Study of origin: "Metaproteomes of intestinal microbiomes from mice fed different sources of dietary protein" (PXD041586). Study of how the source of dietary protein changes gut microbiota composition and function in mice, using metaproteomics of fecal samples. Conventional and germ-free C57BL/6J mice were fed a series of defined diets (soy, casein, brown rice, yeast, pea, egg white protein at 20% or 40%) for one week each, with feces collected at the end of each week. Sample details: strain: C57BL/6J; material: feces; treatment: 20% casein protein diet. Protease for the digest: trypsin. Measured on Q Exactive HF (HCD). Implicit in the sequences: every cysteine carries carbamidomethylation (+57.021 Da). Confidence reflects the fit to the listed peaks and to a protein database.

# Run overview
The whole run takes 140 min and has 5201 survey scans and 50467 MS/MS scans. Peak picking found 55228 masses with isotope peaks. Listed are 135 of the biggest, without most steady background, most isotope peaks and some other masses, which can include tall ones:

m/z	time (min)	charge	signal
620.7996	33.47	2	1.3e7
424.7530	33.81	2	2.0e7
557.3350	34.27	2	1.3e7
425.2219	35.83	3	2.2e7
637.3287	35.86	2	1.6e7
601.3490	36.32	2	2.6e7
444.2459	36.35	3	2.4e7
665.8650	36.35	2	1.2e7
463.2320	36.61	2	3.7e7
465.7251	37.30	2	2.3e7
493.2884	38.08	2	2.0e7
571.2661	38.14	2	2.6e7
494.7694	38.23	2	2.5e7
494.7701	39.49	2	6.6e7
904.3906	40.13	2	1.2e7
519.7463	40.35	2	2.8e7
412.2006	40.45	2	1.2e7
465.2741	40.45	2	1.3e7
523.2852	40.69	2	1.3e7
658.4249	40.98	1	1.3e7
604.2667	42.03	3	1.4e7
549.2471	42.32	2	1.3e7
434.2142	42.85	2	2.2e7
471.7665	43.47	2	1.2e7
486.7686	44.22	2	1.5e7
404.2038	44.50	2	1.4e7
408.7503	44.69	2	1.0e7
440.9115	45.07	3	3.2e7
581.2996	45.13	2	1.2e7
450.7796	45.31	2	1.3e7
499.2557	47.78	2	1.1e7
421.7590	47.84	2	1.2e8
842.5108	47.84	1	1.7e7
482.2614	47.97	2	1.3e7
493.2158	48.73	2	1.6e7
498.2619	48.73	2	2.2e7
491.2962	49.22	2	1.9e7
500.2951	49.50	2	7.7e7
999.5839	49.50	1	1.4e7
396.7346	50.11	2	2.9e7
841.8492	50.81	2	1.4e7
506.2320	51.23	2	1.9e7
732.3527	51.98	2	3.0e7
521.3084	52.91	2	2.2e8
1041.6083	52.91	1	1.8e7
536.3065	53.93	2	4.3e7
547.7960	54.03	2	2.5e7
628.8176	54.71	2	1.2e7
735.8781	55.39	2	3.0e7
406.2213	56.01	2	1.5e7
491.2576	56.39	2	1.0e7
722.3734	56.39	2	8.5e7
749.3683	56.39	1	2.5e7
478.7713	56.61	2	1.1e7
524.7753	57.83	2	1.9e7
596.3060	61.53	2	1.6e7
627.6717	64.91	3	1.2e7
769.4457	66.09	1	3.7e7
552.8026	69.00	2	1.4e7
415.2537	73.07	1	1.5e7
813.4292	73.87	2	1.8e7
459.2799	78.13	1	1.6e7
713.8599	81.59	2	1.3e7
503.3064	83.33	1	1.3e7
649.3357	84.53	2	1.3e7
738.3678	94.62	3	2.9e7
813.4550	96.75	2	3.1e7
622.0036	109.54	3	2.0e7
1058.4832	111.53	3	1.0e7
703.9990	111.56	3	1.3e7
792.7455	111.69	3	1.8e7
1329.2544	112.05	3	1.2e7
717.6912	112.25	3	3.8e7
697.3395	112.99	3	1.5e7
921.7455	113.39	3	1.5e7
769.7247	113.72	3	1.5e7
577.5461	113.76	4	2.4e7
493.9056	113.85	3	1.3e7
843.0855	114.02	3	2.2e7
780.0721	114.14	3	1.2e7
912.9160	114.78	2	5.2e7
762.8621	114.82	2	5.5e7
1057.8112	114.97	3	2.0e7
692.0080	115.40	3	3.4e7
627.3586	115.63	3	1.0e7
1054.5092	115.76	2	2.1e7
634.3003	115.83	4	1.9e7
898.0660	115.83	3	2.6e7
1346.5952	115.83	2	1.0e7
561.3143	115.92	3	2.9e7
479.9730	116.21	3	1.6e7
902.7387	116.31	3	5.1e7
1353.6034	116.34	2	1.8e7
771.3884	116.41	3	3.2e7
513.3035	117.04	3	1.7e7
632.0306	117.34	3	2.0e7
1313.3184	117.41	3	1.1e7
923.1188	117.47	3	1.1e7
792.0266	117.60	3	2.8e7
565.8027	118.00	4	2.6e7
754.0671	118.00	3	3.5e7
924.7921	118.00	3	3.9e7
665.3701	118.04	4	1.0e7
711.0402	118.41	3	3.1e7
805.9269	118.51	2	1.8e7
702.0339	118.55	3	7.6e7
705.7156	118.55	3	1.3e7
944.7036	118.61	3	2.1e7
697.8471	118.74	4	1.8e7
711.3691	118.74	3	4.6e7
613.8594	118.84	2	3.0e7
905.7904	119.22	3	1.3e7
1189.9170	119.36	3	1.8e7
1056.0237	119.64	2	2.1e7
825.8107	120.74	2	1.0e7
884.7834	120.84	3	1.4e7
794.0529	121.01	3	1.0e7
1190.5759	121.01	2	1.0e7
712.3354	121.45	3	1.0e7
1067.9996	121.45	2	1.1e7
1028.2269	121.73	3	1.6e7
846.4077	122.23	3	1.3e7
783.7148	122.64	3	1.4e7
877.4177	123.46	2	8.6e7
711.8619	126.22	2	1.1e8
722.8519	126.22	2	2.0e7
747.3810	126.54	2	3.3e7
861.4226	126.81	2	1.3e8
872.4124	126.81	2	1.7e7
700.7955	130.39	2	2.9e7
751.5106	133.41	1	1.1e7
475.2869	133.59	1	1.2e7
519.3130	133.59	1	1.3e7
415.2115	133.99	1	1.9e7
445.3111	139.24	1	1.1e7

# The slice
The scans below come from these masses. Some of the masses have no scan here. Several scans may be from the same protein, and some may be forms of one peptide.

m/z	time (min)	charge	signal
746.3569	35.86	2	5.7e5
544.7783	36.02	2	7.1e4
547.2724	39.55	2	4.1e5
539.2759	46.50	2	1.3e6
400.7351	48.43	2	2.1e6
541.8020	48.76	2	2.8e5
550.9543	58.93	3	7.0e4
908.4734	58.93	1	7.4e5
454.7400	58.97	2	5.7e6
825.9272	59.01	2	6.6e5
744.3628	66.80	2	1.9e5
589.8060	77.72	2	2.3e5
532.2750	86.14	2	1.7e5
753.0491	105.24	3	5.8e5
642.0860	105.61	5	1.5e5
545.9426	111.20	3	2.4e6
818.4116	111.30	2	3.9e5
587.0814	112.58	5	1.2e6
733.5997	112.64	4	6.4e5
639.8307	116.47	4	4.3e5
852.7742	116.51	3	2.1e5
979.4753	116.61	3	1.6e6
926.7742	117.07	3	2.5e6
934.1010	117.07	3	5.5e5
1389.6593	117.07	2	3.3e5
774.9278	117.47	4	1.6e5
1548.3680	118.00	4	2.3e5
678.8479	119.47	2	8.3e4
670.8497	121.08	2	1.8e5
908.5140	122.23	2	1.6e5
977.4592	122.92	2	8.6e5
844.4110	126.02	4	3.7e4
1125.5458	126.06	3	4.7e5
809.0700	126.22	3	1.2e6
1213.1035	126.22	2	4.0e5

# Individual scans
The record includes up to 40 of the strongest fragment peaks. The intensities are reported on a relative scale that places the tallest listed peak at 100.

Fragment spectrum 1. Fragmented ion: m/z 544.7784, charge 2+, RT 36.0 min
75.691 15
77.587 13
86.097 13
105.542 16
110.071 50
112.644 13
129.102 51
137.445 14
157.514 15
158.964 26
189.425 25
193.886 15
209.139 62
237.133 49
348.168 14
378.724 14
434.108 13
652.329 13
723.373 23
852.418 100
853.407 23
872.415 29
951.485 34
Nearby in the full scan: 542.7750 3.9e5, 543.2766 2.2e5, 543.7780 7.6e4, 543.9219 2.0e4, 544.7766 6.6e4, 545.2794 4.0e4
Leading candidate: HVEAGLYGSR (90%)
Peak annotations: imm. L/I (86.097), imm. H (110.071), a2 (209.139), b2 (237.133), b3-H2O (348.168), y6 (652.329), y7 (723.373), y8 (852.418), y9 (951.485)

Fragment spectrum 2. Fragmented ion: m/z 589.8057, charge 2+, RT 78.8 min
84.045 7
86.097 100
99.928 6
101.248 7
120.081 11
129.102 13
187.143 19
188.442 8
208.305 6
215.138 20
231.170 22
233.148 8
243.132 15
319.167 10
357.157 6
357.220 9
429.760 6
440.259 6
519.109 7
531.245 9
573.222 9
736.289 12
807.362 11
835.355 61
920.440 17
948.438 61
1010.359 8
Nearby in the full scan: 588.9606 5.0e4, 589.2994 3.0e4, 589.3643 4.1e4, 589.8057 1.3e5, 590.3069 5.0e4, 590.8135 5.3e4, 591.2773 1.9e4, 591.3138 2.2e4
Leading candidate: ADRDDYVIIV (80%)
Peak annotations: imm. L/I (86.097), y2 (231.170), b5 (573.222), b6 (736.289), a7 (807.362), b7 (835.355), a8 (920.440), b8 (948.438)

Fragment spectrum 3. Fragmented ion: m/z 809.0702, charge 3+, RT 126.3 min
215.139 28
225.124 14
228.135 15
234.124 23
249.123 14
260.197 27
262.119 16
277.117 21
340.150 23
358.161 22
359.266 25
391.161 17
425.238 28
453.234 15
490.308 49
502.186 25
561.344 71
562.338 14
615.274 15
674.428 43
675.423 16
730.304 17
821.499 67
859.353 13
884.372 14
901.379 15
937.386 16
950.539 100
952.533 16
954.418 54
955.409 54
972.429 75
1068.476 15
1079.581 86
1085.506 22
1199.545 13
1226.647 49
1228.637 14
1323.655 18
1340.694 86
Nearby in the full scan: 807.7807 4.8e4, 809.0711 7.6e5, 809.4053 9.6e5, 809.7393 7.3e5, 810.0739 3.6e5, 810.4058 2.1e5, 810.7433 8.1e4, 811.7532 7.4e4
Leading candidate: ELDINSDNAINFEEFLAMVIK (99%)
Peak annotations: a2 (215.139), b2-H2O (225.124), int(IN) (228.135), int(NF-CO) (234.124), int(FE-CO) (249.123), y2 (260.197), int(NF) (262.119), int(FE) (277.117), b3-H2O (340.150), b3 (358.161), y3 (359.266), int(NFE) (391.161), b4-H2O (453.234), y4 (490.308), y5 (561.344), y6 (674.428), y7 (821.499), b8-NH3 (884.372), y8 (950.539), b9-H2O (954.418), b9-NH3 (955.409), b9 (972.429), b10-NH3 (1068.476), y9 (1079.581), b10 (1085.506), b11 (1199.545), y10 (1226.647), y11 (1340.694)

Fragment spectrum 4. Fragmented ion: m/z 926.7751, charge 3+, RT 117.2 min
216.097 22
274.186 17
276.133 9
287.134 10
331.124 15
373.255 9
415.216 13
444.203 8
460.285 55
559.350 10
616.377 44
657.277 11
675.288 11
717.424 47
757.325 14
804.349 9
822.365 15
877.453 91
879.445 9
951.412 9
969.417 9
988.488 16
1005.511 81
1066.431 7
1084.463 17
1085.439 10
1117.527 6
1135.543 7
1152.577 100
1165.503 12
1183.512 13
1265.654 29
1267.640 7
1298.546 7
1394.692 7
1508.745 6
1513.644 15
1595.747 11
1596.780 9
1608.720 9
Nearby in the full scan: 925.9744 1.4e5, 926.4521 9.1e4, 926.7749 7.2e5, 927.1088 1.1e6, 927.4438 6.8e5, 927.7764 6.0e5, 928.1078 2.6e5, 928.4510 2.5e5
Leading candidate: SQAGTTEFFDVSNELFQCTGVSVVR (99%)
Peak annotations: b2 (216.097), y2 (274.186), int(FQ) (276.133), b3 (287.134), int(SNE) (331.124), y3 (373.255), y4 (460.285), y5 (559.350), y6 (616.377), b7-H2O (657.277), b7 (675.288), y7 (717.424), b8-H2O (804.349), b8 (822.365), y8 (877.453), b9-H2O (951.412), b9 (969.417), y9-NH3 (988.488), y9 (1005.511), b10-H2O (1066.431), b10 (1084.463), y10-NH3 (1135.543), y10 (1152.577), b11-H2O (1165.503), b11 (1183.512), y11 (1265.654), y12 (1394.692), y13 (1508.745), b14 (1513.644), b15-H2O (1608.720)

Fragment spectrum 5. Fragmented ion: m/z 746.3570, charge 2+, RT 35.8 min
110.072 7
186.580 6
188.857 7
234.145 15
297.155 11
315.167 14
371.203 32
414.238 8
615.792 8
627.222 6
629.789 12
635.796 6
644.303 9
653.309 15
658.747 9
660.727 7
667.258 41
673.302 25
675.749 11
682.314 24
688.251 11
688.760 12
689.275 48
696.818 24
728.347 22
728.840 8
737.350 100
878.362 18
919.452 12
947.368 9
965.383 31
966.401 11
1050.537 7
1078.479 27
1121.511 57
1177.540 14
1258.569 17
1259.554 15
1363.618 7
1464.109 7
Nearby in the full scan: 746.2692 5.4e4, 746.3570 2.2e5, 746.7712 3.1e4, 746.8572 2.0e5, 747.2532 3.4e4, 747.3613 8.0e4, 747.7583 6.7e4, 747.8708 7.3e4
Leading candidate: VSQVLSGPESDHSK plus a sodium ion in place of a proton (+21.982 Da), site not determined (90%)
Peak annotations: imm. H (110.072), y2 (234.145), b3-H2O (297.155), b3 (315.167), y3 (371.203), b4 (414.238), b12++ (629.789), y12-H2O++ (644.303), y12++ (653.309), b13++ (673.302), y13++ (696.818), precursor-H2O++ (737.350), y8 (878.362), b9 (919.452), y10 (1078.479), b11 (1121.511), y11 (1177.540), b12 (1258.569)

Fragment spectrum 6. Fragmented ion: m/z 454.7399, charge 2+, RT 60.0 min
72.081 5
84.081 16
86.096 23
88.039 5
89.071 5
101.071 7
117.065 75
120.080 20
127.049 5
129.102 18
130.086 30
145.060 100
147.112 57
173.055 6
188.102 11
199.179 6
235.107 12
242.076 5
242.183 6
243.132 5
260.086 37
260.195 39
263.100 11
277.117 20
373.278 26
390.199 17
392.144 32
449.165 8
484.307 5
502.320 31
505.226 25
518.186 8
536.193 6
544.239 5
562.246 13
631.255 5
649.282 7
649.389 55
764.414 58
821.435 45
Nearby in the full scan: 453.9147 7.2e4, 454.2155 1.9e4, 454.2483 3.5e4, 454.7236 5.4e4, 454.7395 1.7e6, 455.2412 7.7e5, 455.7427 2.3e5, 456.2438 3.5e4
Leading candidate: SGDFELIK (99%)
Peak annotations: imm. K-NH3 (84.081), imm. L/I (86.096), imm. D (88.039), a2 (117.065), imm. F (120.080), b2-H2O (127.049), y1-H2O (129.102), y1-NH3 (130.086), b2 (145.060), y1 (147.112), int(GD) (173.055), int(DF-CO) (235.107), b3-H2O (242.076), y2-H2O (242.183), int(EL) (243.132), b3 (260.086), y2 (260.195), int(DF) (263.100), int(FE) (277.117), y3 (373.278), int(FEL) (390.199), int(DFE) (392.144), int(GDFE) (449.165), y4-H2O (484.307), y4 (502.320), int(DFEL) (505.226), b5-H2O (518.186), b5 (536.193), b6 (649.282), y5 (649.389), y6 (764.414), y7 (821.435)

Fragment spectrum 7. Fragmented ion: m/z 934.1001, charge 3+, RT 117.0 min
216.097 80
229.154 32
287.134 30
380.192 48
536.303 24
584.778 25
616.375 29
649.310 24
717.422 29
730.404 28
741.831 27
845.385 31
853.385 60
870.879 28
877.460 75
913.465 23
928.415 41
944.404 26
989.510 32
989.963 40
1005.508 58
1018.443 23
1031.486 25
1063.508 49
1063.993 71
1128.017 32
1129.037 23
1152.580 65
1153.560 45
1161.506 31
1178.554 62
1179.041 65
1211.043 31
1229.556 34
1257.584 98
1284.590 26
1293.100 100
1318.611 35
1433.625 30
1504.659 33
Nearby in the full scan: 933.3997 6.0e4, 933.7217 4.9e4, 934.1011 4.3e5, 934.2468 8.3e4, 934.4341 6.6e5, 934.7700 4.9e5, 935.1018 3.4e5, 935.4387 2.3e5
Leading candidate: SQAGTTEFFDVSNELFQCTGVSVVR with a sodium ion in place of a proton (+21.982 Da); the site is not settled (40%)
Peak annotations: b2 (216.097), b3 (287.134), y6 (616.375), y7 (717.422), y8 (877.460), precursor-NH3+++ (928.415), y17++ (989.963), y9 (1005.508), y18++ (1063.508), y19++ (1128.017), y10 (1152.580), y20++ (1178.554), y22++ (1257.584), y23-NH3++ (1284.590), y23++ (1293.100)

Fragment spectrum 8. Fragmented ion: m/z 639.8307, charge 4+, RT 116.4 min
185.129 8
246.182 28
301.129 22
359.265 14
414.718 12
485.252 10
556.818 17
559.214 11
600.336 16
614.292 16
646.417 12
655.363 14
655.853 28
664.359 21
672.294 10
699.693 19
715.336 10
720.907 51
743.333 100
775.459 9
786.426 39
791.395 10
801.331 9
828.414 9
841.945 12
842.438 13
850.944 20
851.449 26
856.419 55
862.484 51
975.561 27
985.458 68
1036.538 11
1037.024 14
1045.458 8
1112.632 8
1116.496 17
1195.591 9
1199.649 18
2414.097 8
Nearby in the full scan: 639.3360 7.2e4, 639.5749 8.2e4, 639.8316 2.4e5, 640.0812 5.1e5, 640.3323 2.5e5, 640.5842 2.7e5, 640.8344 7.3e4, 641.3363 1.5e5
Leading candidate: ALYHEEIEMLQSHISETSVIVK (99%)
Peak annotations: b2 (185.129), y2 (246.182), int(YH) (301.129), y3 (359.265), b4 (485.252), y10++ (556.818), int(YHEE) (559.214), y11++ (600.336), b5 (614.292), y6 (646.417), y12-H2O++ (655.363), y12-NH3++ (655.853), y12++ (664.359), a6 (715.336), y13++ (720.907), b6 (743.333), y7 (775.459), y14++ (786.426), y20+++ (791.395), y15-H2O++ (841.945), y15-NH3++ (842.438), y15++ (850.944), y15++ M+1 (851.449), b7 (856.419), y8 (862.484), y9 (975.561), b8 (985.458), y18++ (1036.538), y10 (1112.632), b9 (1116.496), y11 (1199.649)

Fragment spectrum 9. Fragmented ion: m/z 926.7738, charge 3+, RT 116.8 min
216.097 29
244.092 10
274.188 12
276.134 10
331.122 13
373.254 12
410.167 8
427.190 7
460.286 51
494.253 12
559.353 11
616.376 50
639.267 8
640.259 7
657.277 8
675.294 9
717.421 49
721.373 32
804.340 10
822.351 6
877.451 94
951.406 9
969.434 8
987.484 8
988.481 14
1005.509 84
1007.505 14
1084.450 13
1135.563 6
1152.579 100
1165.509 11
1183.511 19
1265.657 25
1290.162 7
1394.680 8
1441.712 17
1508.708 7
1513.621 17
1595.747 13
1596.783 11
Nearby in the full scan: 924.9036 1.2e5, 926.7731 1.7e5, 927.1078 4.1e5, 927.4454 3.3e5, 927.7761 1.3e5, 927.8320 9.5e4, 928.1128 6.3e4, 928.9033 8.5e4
The same precursor as scan 4 and at about the same time. The peaks in common include that scan's y4, y5, y6, y7, y8, y9, y10 and y11.
Leading candidate: SQAGTTEFFDVSNELFQCTGVSVVR (99%)
Peak annotations: b2 (216.097), int(NE) (244.092), y2 (274.188), int(FQ) (276.134), int(SNE) (331.122), y3 (373.254), int(FFD) (410.167), b5-H2O (427.190), y4 (460.286), y9-H2O++ (494.253), y5 (559.353), y6 (616.376), b7-H2O (657.277), b7 (675.294), y7 (717.421), b8-H2O (804.340), b8 (822.351), y8 (877.451), b9-H2O (951.406), b9 (969.434), y9-NH3 (988.481), y9 (1005.509), b10 (1084.450), y10-NH3 (1135.563), y10 (1152.579), b11-H2O (1165.509), b11 (1183.511), y11 (1265.657), b14 (1513.621)

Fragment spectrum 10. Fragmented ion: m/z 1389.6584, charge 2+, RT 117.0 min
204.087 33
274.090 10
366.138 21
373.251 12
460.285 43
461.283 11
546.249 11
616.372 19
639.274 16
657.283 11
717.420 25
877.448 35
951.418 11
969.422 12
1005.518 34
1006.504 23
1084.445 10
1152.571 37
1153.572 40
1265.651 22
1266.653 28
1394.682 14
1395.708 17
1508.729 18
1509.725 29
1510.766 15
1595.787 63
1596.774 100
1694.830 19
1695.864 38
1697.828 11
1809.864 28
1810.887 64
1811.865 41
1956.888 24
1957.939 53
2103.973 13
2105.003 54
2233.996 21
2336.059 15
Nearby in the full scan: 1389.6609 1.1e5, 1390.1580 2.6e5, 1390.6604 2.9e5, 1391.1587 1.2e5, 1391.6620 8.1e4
Same neutral mass as scan 4, at another charge and at about the same time. Shared peaks include that scan's y6, y7, y8, y9, y10, y11, y12 and y13.
Leading candidate: SQAGTTEFFDVSNELFQCTGVSVVR (99%)
Peak annotations: y3 (373.251), y4 (460.285), b6 (546.249), y6 (616.372), b7-H2O (657.283), y7 (717.420), y8 (877.448), b9-H2O (951.418), b9 (969.422), y9 (1005.518), b10 (1084.445), y10 (1152.571), y10 M+1 (1153.572), y11 (1265.651), y11 M+1 (1266.653), y12 (1394.682), y13 (1508.729), y13 M+1 (1509.725), y14 (1595.787), y15 (1694.830), y16 (1809.864), y18 (2103.973)

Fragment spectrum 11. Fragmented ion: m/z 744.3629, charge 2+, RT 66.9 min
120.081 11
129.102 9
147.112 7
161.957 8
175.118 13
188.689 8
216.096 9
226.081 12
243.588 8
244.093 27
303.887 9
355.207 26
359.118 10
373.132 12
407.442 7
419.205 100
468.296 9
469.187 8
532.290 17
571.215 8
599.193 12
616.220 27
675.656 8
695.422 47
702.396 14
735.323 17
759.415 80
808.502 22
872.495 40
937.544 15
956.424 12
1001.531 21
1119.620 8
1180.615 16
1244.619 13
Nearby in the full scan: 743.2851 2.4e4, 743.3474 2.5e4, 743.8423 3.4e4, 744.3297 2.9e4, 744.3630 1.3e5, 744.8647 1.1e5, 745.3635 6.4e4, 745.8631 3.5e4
Leading candidate: NEDQEIGGIIPM[+15.9949]R (99%)
Peak annotations: y1 (175.118), a2 (216.096), b2-H2O (226.081), b2 (244.093), y3-CH4SO (355.207), b3 (359.118), int(EDQ) (373.132), y3 (419.205), y4 (532.290), b5-NH3 (599.193), b5 (616.220), y6 (702.396), y7 (759.415), y8-CH4SO (808.502), y8 (872.495), y9-CH4SO (937.544), b9 (956.424), y9 (1001.531), y11 (1244.619)

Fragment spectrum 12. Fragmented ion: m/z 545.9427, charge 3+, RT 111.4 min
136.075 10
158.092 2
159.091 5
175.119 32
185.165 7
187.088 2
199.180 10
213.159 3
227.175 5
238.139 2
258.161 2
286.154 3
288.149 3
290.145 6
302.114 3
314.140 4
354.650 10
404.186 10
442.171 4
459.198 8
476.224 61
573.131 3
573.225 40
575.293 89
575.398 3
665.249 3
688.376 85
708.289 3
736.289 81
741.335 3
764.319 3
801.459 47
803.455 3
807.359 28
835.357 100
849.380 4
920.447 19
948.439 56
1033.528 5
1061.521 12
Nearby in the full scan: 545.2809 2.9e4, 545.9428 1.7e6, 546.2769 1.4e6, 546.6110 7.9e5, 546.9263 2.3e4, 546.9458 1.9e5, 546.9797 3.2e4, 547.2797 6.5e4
Leading candidate: ADRDDYVIIVWDR (99%)
Peak annotations: imm. Y (136.075), y1-NH3 (158.092), imm. W (159.091), y1 (175.119), int(VI-CO) (185.165), int(II-CO) (199.180), int(VI) (213.159), int(II) (227.175), int(VW-CO) (258.161), int(VW) (286.154), y4++ (288.149), y2 (290.145), int(WD) (302.114), y3-NH3 (459.198), y3 (476.224), b5 (573.225), y4 (575.293), y5 (688.376), a6 (708.289), b6 (736.289), y6 (801.459), a7 (807.359), b7 (835.357), a8 (920.447), b8 (948.439), a9 (1033.528), b9 (1061.521)

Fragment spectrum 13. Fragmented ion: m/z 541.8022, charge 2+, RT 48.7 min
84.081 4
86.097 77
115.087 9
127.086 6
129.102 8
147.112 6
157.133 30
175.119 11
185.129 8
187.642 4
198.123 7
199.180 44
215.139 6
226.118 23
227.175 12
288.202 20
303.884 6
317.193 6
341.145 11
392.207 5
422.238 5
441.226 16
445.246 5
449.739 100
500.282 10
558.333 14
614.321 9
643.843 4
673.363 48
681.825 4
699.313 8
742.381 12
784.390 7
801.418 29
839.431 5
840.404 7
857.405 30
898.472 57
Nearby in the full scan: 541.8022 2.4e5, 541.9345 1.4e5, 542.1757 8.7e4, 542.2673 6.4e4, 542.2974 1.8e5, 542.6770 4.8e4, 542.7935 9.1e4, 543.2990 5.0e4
Leading candidate: ALPQDLQAAR (99%)
Peak annotations: imm. L/I (86.097), a2 (157.133), y1 (175.119), b2 (185.129), int(PQ-CO) (198.123), int(PQ) (226.118), y3 (317.193), int(PQD) (341.145), y7-H2O++ (392.207), y8-NH3++ (441.226), y4 (445.246), y8++ (449.739), y5 (558.333), y6 (673.363), y7-NH3 (784.390), y7 (801.418), y8 (898.472)

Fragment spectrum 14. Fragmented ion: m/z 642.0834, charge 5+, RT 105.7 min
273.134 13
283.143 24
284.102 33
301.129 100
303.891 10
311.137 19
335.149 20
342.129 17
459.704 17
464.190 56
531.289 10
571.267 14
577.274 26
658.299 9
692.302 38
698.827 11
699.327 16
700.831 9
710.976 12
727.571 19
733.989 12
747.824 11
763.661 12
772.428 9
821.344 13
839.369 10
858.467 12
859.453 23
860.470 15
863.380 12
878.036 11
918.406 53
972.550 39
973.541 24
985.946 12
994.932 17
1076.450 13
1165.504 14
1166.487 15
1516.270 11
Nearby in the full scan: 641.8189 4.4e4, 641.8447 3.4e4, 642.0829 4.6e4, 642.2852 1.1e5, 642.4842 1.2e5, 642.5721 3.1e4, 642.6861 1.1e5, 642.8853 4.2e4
Leading candidate: YHPTKEN[+0.9840]GGDRETFTHVCSAPEDIECR (70%)
Peak annotations: a2 (273.134), b2 (301.129), y2 (335.149), int(PED) (342.129), y7++ (459.704), y3 (464.190), int(PTKEN[+0.9840]) (571.267), y4 (577.274), y5 (692.302), b18+++ (710.976), b20+++ (763.661), y6 (821.344), y7 (918.406), b17++ (985.946), y9 (1076.450)

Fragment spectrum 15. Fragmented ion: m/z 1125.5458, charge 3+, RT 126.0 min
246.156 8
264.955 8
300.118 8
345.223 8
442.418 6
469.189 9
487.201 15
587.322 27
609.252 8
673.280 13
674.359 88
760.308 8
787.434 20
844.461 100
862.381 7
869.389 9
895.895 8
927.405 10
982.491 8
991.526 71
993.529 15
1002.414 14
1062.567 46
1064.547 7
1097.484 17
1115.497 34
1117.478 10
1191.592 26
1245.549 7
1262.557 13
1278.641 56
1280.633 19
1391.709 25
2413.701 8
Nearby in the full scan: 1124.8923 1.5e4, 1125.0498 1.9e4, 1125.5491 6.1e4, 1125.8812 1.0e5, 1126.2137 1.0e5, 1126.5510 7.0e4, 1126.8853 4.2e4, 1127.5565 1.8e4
Leading candidate: EVEEWSQNIFSGFSTELLSEAFGISNQVAR (99%)
Peak annotations: y2 (246.156), y3 (345.223), b4-H2O (469.189), b4 (487.201), y5 (587.322), b5 (673.280), y6 (674.359), b6 (760.308), y7 (787.434), y8 (844.461), y9 (991.526), b8 (1002.414), y10 (1062.567), b9-H2O (1097.484), b9 (1115.497), y11 (1191.592), b10-NH3 (1245.549), b10 (1262.557), y12 (1278.641), y13 (1391.709)

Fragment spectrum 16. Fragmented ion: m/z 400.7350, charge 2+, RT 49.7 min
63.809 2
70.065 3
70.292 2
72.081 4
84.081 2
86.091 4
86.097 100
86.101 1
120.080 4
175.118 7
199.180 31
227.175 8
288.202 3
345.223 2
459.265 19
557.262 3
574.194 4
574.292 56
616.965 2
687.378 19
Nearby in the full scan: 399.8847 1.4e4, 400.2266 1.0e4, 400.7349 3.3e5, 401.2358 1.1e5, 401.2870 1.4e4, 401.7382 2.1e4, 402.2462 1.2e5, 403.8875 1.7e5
Leading candidate: ILDNGLR (80%) / ILDNLGR (20%)
Peak annotations, taking the likeliest candidate: imm. L/I (86.097), y1 (175.118), a2 (199.180), b2 (227.175), y2 (288.202), y3 (345.223), y4 (459.265), y5-NH3 (557.262), y5 (574.292), y6 (687.378)

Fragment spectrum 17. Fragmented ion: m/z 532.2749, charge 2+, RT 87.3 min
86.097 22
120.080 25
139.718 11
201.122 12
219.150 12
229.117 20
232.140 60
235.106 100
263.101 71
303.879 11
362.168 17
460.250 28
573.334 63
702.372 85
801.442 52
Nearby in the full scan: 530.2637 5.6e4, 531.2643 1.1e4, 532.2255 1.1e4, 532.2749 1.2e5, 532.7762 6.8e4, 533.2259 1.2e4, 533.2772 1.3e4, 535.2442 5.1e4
Leading candidate: DFVEILDGR (99%)
Peak annotations: imm. L/I (86.097), imm. F (120.080), int(VE-CO) (201.122), int(VE) (229.117), y2 (232.140), a2 (235.106), b2 (263.101), b3 (362.168), y4 (460.250), y5 (573.334), y6 (702.372), y7 (801.442)

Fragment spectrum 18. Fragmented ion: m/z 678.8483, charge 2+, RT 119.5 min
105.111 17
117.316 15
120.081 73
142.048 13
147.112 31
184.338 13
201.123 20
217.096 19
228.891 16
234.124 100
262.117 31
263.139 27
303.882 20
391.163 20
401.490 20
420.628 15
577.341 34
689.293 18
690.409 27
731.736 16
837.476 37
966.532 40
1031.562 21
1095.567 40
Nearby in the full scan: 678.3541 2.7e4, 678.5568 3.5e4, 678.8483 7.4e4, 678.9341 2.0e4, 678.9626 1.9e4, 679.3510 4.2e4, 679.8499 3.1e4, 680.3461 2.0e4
Leading candidate: NFEEFLAM[+15.9949]VIK (99%)
Peak annotations: imm. F (120.081), y1 (147.112), a2 (234.124), b2 (262.117), b3 (391.163), y5 (577.341), y6 (690.409), y7 (837.476), y8 (966.532), y9 (1095.567)

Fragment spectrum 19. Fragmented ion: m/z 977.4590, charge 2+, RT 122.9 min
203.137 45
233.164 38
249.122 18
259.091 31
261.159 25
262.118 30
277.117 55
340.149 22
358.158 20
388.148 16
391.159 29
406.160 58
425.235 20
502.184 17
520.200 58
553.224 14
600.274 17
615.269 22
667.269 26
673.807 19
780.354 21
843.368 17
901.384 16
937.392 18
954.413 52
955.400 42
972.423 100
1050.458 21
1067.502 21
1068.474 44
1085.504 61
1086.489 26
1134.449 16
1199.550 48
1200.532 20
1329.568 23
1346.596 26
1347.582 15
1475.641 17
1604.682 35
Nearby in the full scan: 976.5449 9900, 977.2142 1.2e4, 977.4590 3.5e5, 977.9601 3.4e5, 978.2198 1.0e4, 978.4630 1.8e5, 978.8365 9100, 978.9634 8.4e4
Compared with scan 3, the neutral mass is about 471.29 Da lighter. Recurring here: scan 3's b3, b9, b10 and b11. Moved by the same mass: scan 3's y6 to 203.137 (y2 here).
Leading candidate: ELDINSDNAINFEEFLA (99%)
Peak annotations: y2 (203.137), int(FL-CO) (233.164), int(FE-CO) (249.122), int(EE) (259.091), int(FL) (261.159), int(NF) (262.118), int(FE) (277.117), b3-H2O (340.149), b3 (358.158), int(FEE-H2O) (388.148), int(NFE) (391.159), int(FEE) (406.160), int(NFEE) (520.200), int(FEEF) (553.224), b8 (901.384), b9-H2O (954.413), b9-NH3 (955.400), b9 (972.423), b10-H2O (1067.502), b10-NH3 (1068.474), b10 (1085.504), b11 (1199.550), b12-NH3 (1329.568), b12 (1346.596), b13 (1475.641), b14 (1604.682)

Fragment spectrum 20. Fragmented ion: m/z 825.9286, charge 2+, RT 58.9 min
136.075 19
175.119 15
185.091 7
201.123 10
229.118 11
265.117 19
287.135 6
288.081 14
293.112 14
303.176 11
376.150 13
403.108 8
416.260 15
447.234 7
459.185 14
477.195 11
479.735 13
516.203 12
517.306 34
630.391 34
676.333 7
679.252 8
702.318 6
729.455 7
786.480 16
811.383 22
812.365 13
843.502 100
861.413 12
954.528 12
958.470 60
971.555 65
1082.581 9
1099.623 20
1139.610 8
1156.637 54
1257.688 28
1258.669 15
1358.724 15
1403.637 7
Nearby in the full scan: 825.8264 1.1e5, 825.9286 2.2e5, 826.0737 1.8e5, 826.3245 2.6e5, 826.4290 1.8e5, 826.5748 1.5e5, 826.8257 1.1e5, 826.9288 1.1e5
Leading candidate: EYTTGQQGGVLTLQR (99%)
Peak annotations: imm. Y (136.075), y1 (175.119), a2 (265.117), int(TGQ) (287.135), b2 (293.112), y2 (303.176), b3-H2O (376.150), y3 (416.260), b4-H2O (477.195), y4 (517.306), y5 (630.391), y6 (729.455), y7 (786.480), y8 (843.502), y9-NH3 (954.528), y9 (971.555), y10-NH3 (1082.581), y10 (1099.623), y11-NH3 (1139.610), y11 (1156.637), y12 (1257.688), y13 (1358.724)
Likely also present: LDDGDYLCDDGCHNSCPSCTPGQTQHYK, 4+, precursor 825.82. Ions: b2 (229.118), y3 (447.234), y5 (676.333), b6 (679.252), y7 (861.413), y8 (958.470), y12 (1403.637)

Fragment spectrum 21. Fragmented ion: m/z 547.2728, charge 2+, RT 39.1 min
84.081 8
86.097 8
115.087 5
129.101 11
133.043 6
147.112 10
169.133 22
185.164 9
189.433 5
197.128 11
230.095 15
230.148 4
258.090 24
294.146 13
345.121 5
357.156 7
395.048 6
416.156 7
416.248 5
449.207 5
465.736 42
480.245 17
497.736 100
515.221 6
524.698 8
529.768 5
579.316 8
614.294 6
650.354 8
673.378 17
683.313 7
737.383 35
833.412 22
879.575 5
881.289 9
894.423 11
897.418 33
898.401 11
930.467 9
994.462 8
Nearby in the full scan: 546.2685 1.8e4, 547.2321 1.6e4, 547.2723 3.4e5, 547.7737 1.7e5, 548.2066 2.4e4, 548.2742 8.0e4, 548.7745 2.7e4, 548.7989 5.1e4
Leading candidate: VPCSAVSVM[+15.9949]K (99%)
Peak annotations: imm. K-NH3 (84.081), y1-H2O (129.101), imm. C(cam) (133.043), y1 (147.112), a2 (169.133), b2 (197.128), int(PC-CO) (230.095), y2-CH4SO (230.148), int(PC) (258.090), y2 (294.146), int(PCS) (345.121), b3 (357.156), int(PCSA) (416.156), y4-CH4SO (416.248), y8++ (449.207), y9-CH4SO++ (465.736), y4 (480.245), y9++ (497.736), b5 (515.221), y5 (579.316), b6 (614.294), y6 (650.354), b7-H2O (683.313), y7 (737.383), y8-CH4SO (833.412), y8 (897.418), y9-CH4SO (930.467), y9 (994.462)

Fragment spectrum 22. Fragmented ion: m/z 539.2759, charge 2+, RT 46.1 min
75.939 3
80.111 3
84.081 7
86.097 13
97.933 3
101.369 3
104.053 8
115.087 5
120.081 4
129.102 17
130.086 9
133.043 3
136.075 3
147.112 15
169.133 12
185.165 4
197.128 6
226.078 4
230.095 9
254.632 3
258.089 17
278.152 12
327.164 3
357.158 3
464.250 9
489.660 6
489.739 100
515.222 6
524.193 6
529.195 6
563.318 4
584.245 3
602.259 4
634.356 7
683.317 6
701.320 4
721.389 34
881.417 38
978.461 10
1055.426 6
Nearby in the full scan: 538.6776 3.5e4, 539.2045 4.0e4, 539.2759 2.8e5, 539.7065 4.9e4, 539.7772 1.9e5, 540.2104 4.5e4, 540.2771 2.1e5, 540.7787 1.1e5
Relative to scan 21, the neutral mass is about 15.99 Da lighter. Shared peaks include that scan's b2, b3, b5 and y1. Shifted by that mass: scan 21's y2 to 278.152, y4 to 464.250, y5 to 563.318, y6 to 634.356, y7 to 721.389.
Leading candidate: VPCSAVSVMK (99%)
Peak annotations: imm. K-NH3 (84.081), imm. M (104.053), y1-H2O (129.102), y1-NH3 (130.086), imm. C(cam) (133.043), y1 (147.112), a2 (169.133), b2 (197.128), int(PC-CO) (230.095), int(PC) (258.089), y2 (278.152), b3 (357.158), y4 (464.250), y9++ (489.739), b5 (515.222), y5 (563.318), int(PCSAVS) (602.259), y6 (634.356), b7-H2O (683.317), b7 (701.320), y7 (721.389), y8 (881.417), y9 (978.461)

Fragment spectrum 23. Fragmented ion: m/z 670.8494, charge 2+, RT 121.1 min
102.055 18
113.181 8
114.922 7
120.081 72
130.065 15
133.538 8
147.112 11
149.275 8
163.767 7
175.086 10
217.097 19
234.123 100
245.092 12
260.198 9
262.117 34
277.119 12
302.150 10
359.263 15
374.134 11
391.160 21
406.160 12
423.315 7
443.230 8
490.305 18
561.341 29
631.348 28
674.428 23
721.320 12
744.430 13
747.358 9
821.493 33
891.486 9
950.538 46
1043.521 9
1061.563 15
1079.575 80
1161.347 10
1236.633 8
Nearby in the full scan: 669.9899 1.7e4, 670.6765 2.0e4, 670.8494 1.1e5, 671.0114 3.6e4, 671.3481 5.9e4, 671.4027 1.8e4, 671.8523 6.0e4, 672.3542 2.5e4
Against scan 18, this peptide measures about 16.00 Da lighter. The peaks in common include that scan's b2, b3 and y1. Moved by the same mass: that scan's y5 to 561.341, y7 to 821.493, y8 to 950.538, y9 to 1079.575.
Leading candidate: NFEEFLAMVIK (99%)
Peak annotations: imm. E (102.055), imm. F (120.081), y1 (147.112), a2 (234.123), b2-NH3 (245.092), y2 (260.198), b2 (262.117), int(FE) (277.119), int(AMV) (302.150), y3 (359.263), b3-NH3 (374.134), b3 (391.160), int(FEE) (406.160), y4 (490.305), y5 (561.341), y6 (674.428), y7 (821.493), y8 (950.538), y9-H2O (1061.563), y9 (1079.575)

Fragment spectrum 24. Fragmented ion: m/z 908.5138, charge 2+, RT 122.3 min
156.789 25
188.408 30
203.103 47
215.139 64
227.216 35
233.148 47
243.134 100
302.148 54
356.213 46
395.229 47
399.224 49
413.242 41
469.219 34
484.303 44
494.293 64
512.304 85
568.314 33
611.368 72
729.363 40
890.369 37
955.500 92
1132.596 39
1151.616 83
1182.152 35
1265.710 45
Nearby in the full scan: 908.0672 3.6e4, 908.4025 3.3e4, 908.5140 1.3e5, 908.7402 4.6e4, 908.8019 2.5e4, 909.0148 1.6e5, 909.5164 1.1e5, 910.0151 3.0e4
Leading candidate: EIIGVVSQEPVLFATTI (50%) / ELIGVVSQEPVLFATTI (50%)
Peak annotations, taking the likeliest candidate: int(TT) (203.103), a2 (215.139), y2 (233.148), b2 (243.134), b3 (356.213), b4-H2O (395.229), b4 (413.242), b5-H2O (494.293), b5 (512.304), b6 (611.368), b9 (955.500), b11 (1151.616)

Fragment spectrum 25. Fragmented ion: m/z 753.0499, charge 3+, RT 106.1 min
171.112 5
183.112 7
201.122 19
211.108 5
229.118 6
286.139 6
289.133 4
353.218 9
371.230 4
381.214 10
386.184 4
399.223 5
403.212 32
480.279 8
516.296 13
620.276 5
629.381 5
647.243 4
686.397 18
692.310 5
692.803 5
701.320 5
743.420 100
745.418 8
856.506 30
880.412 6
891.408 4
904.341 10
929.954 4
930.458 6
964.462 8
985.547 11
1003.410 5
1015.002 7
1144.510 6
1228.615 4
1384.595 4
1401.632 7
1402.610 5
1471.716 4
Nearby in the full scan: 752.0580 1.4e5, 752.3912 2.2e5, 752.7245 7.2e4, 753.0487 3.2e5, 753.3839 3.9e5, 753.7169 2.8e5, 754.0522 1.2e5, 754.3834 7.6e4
Leading candidate: EVGLVCKNEDQEIGGIIPMR (99%)
Peak annotations: int(GL) (171.112), a2 (201.122), b2-H2O (211.108), b2 (229.118), b3 (286.139), y2-NH3 (289.133), a4 (371.230), b4-H2O (381.214), y3-NH3 (386.184), b4 (399.223), y3 (403.212), b5-H2O (480.279), y4 (516.296), y5 (629.381), y6 (686.397), b12-H2O++ (692.310), b12-NH3++ (692.803), b12++ (701.320), y7 (743.420), y8 (856.506), y15++ (880.412), y16++ (929.954), y16++ M+1 (930.458), y9 (985.547), y18++ (1015.002), b10 (1144.510), y11 (1228.615), b12-NH3 (1384.595), b12 (1401.632), y13 (1471.716)

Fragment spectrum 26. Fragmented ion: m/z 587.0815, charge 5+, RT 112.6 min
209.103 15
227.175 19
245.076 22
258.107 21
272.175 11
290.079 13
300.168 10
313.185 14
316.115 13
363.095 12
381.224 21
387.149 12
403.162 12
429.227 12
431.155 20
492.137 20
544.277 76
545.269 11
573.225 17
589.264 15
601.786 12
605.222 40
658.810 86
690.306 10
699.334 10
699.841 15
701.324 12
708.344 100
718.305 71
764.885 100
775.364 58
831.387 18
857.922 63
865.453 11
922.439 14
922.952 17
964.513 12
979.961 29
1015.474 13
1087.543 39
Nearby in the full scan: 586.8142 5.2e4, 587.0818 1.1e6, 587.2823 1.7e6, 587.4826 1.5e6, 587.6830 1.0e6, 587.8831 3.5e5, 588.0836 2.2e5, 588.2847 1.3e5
Leading candidate: IISDCEIAADEWLVNDPSKPHCPHK (99%)
Peak annotations: b2 (227.175), int(DE) (245.076), int(AAD) (258.107), int(WL-CO) (272.175), int(CE) (290.079), int(WL) (300.168), int(PSK) (313.185), int(ADE) (316.115), int(SDC) (363.095), y3 (381.224), int(AADE) (387.149), int(CEI) (403.162), b4 (429.227), int(DEW) (431.155), int(SDCE) (492.137), y9++ (544.277), b5 (589.264), y10++ (601.786), y11++ (658.810), a6 (690.306), y12-H2O++ (699.334), y12-H2O++ M+1 (699.841), y12++ (708.344), b6 (718.305), y13++ (764.885), y6 (775.364), b7 (831.387), y14++ (857.922), y15++ (922.439), y16++ (979.961), y17++ (1015.474), y9 (1087.543)

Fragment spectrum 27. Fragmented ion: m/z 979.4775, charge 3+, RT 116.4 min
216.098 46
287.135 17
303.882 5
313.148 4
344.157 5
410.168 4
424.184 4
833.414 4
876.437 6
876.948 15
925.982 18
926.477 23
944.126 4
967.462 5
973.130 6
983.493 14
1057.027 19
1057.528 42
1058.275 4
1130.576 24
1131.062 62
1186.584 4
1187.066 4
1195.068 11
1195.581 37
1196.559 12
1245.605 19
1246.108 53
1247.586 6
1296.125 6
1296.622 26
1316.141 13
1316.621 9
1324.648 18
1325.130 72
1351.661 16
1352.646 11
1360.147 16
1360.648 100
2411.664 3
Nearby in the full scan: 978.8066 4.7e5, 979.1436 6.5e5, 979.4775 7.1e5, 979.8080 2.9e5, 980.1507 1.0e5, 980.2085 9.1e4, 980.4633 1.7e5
Leading candidate: SQAGTTEFFDVSNELFQCTGVSVVRR at M+2 (85%)
Peak annotations: b2 (216.098), b3 (287.135), b4 (344.157), int(FFD) (410.168), int(EFF) (424.184), y15++ (876.437), y16++ (925.982), y16++ M+1 (926.477), precursor-NH3+++ (973.130), y17++ (983.493), y18++ (1057.027), y18++ M+1 (1057.528), y19++ (1130.576), y20-NH3++ (1186.584), y20++ (1195.068), y21++ (1245.605), y21++ M+1 (1246.108), y22++ (1296.125), y22++ M+1 (1296.622), y23-NH3++ (1316.141), y23++ (1324.648), y24-NH3++ (1351.661), y24++ (1360.147), y24++ M+1 (1360.648)

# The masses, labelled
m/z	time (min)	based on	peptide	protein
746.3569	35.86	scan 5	VSQVLSGPESDHSK, carrying a sodium ion in place of a proton (+21.982 Da) at an undetermined site	Mep1b
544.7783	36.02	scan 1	HVEAGLYGSR	Selenbp1 (or a close relative)
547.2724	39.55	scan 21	VPCSAVSVM[+15.9949]K	Muc2
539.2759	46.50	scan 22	VPCSAVSVMK	Muc2
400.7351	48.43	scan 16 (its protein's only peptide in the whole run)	ILDNGLR (uncertain)	Uqcrc1 (or a close relative), if the peptide is right (rests on one peptide)
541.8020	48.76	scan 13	ALPQDLQAAR	Cldn3 (or a close relative)
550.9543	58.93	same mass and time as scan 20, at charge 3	EYTTGQQGGVLTLQR	Mep1b
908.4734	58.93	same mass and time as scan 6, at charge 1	SGDFELIK	Muc2
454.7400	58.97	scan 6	SGDFELIK	Muc2
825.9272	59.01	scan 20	EYTTGQQGGVLTLQR	Mep1b
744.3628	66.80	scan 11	NEDQEIGGIIPM[+15.9949]R	Muc2
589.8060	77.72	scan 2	ADRDDYVIIV (uncertain)	Mep1b, if the peptide is right
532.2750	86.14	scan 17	DFVEILDGR	Cubn (or a close relative)
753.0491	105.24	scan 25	EVGLVCKNEDQEIGGIIPMR	Muc2
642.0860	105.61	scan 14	YHPTKEN[+0.9840]GGDRETFTHVCSAPEDIECR (uncertain)	Muc2, if the peptide is right
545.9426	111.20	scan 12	ADRDDYVIIVWDR	Mep1b
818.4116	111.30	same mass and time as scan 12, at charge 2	ADRDDYVIIVWDR	Mep1b
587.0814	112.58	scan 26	IISDCEIAADEWLVNDPSKPHCPHK	Muc2
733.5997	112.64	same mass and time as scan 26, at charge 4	IISDCEIAADEWLVNDPSKPHCPHK	Muc2
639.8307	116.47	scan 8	ALYHEEIEMLQSHISETSVIVK	Krt84 (or a close relative), a contaminant
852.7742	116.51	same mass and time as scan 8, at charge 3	ALYHEEIEMLQSHISETSVIVK	Krt84 (or a close relative), a contaminant
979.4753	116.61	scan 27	SQAGTTEFFDVSNELFQCTGVSVVRR at M+2	GLUA2
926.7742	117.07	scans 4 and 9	SQAGTTEFFDVSNELFQCTGVSVVR	GLUA2
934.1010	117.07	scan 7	SQAGTTEFFDVSNELFQCTGVSVVR + a sodium ion in place of a proton (+21.982 Da) (site open) (only a guess)	GLUA2, if the peptide is right
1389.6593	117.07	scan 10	SQAGTTEFFDVSNELFQCTGVSVVR	GLUA2
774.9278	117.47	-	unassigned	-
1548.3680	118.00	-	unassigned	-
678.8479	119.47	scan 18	NFEEFLAM[+15.9949]VIK	S100a8
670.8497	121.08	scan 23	NFEEFLAMVIK	S100a8
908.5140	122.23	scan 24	EIIGVVSQEPVLFATTI (I or L uncertain)	Abcb1a (or a close relative)
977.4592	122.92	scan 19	ELDINSDNAINFEEFLA	S100a8
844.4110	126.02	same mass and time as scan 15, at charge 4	EVEEWSQNIFSGFSTELLSEAFGISNQVAR	GLUA2
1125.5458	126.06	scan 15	EVEEWSQNIFSGFSTELLSEAFGISNQVAR	GLUA2
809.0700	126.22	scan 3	ELDINSDNAINFEEFLAMVIK	S100a8
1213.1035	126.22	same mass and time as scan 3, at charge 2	ELDINSDNAINFEEFLAMVIK	S100a8

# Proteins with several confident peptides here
- Scans 3, 18, 19 and 23: 3 peptides of Protein S100-A8 (S100a8, P27005, Mus musculus). These scans cover residues 57-77 of its 89 residues.
- Scans 4, 9, 10, 15 and 27: 3 peptides of Glutelin type-A 2 (GLUA2, P07730, Oryza sativa). These scans cover residues 62-87 and 219-248 of its 499 residues. Scan 7 may belong here too.
- Scans 5, 12 and 20: 3 peptides of Meprin A subunit beta (Mep1b, Q61847, Mus musculus). These scans cover residues 168-180, 289-302 and 362-376 of its 704 residues. Scan 2 may belong here too.
- Scans 6, 11, 21, 22, 25 and 26: 5 peptides of Mucin-2 (Muc2, Q80Z19, Mus musculus). These scans cover residues 2892-2899, 2935-2954, 4041-4065 and 4469-4478 of its 4576 residues. Scan 14 may belong here too.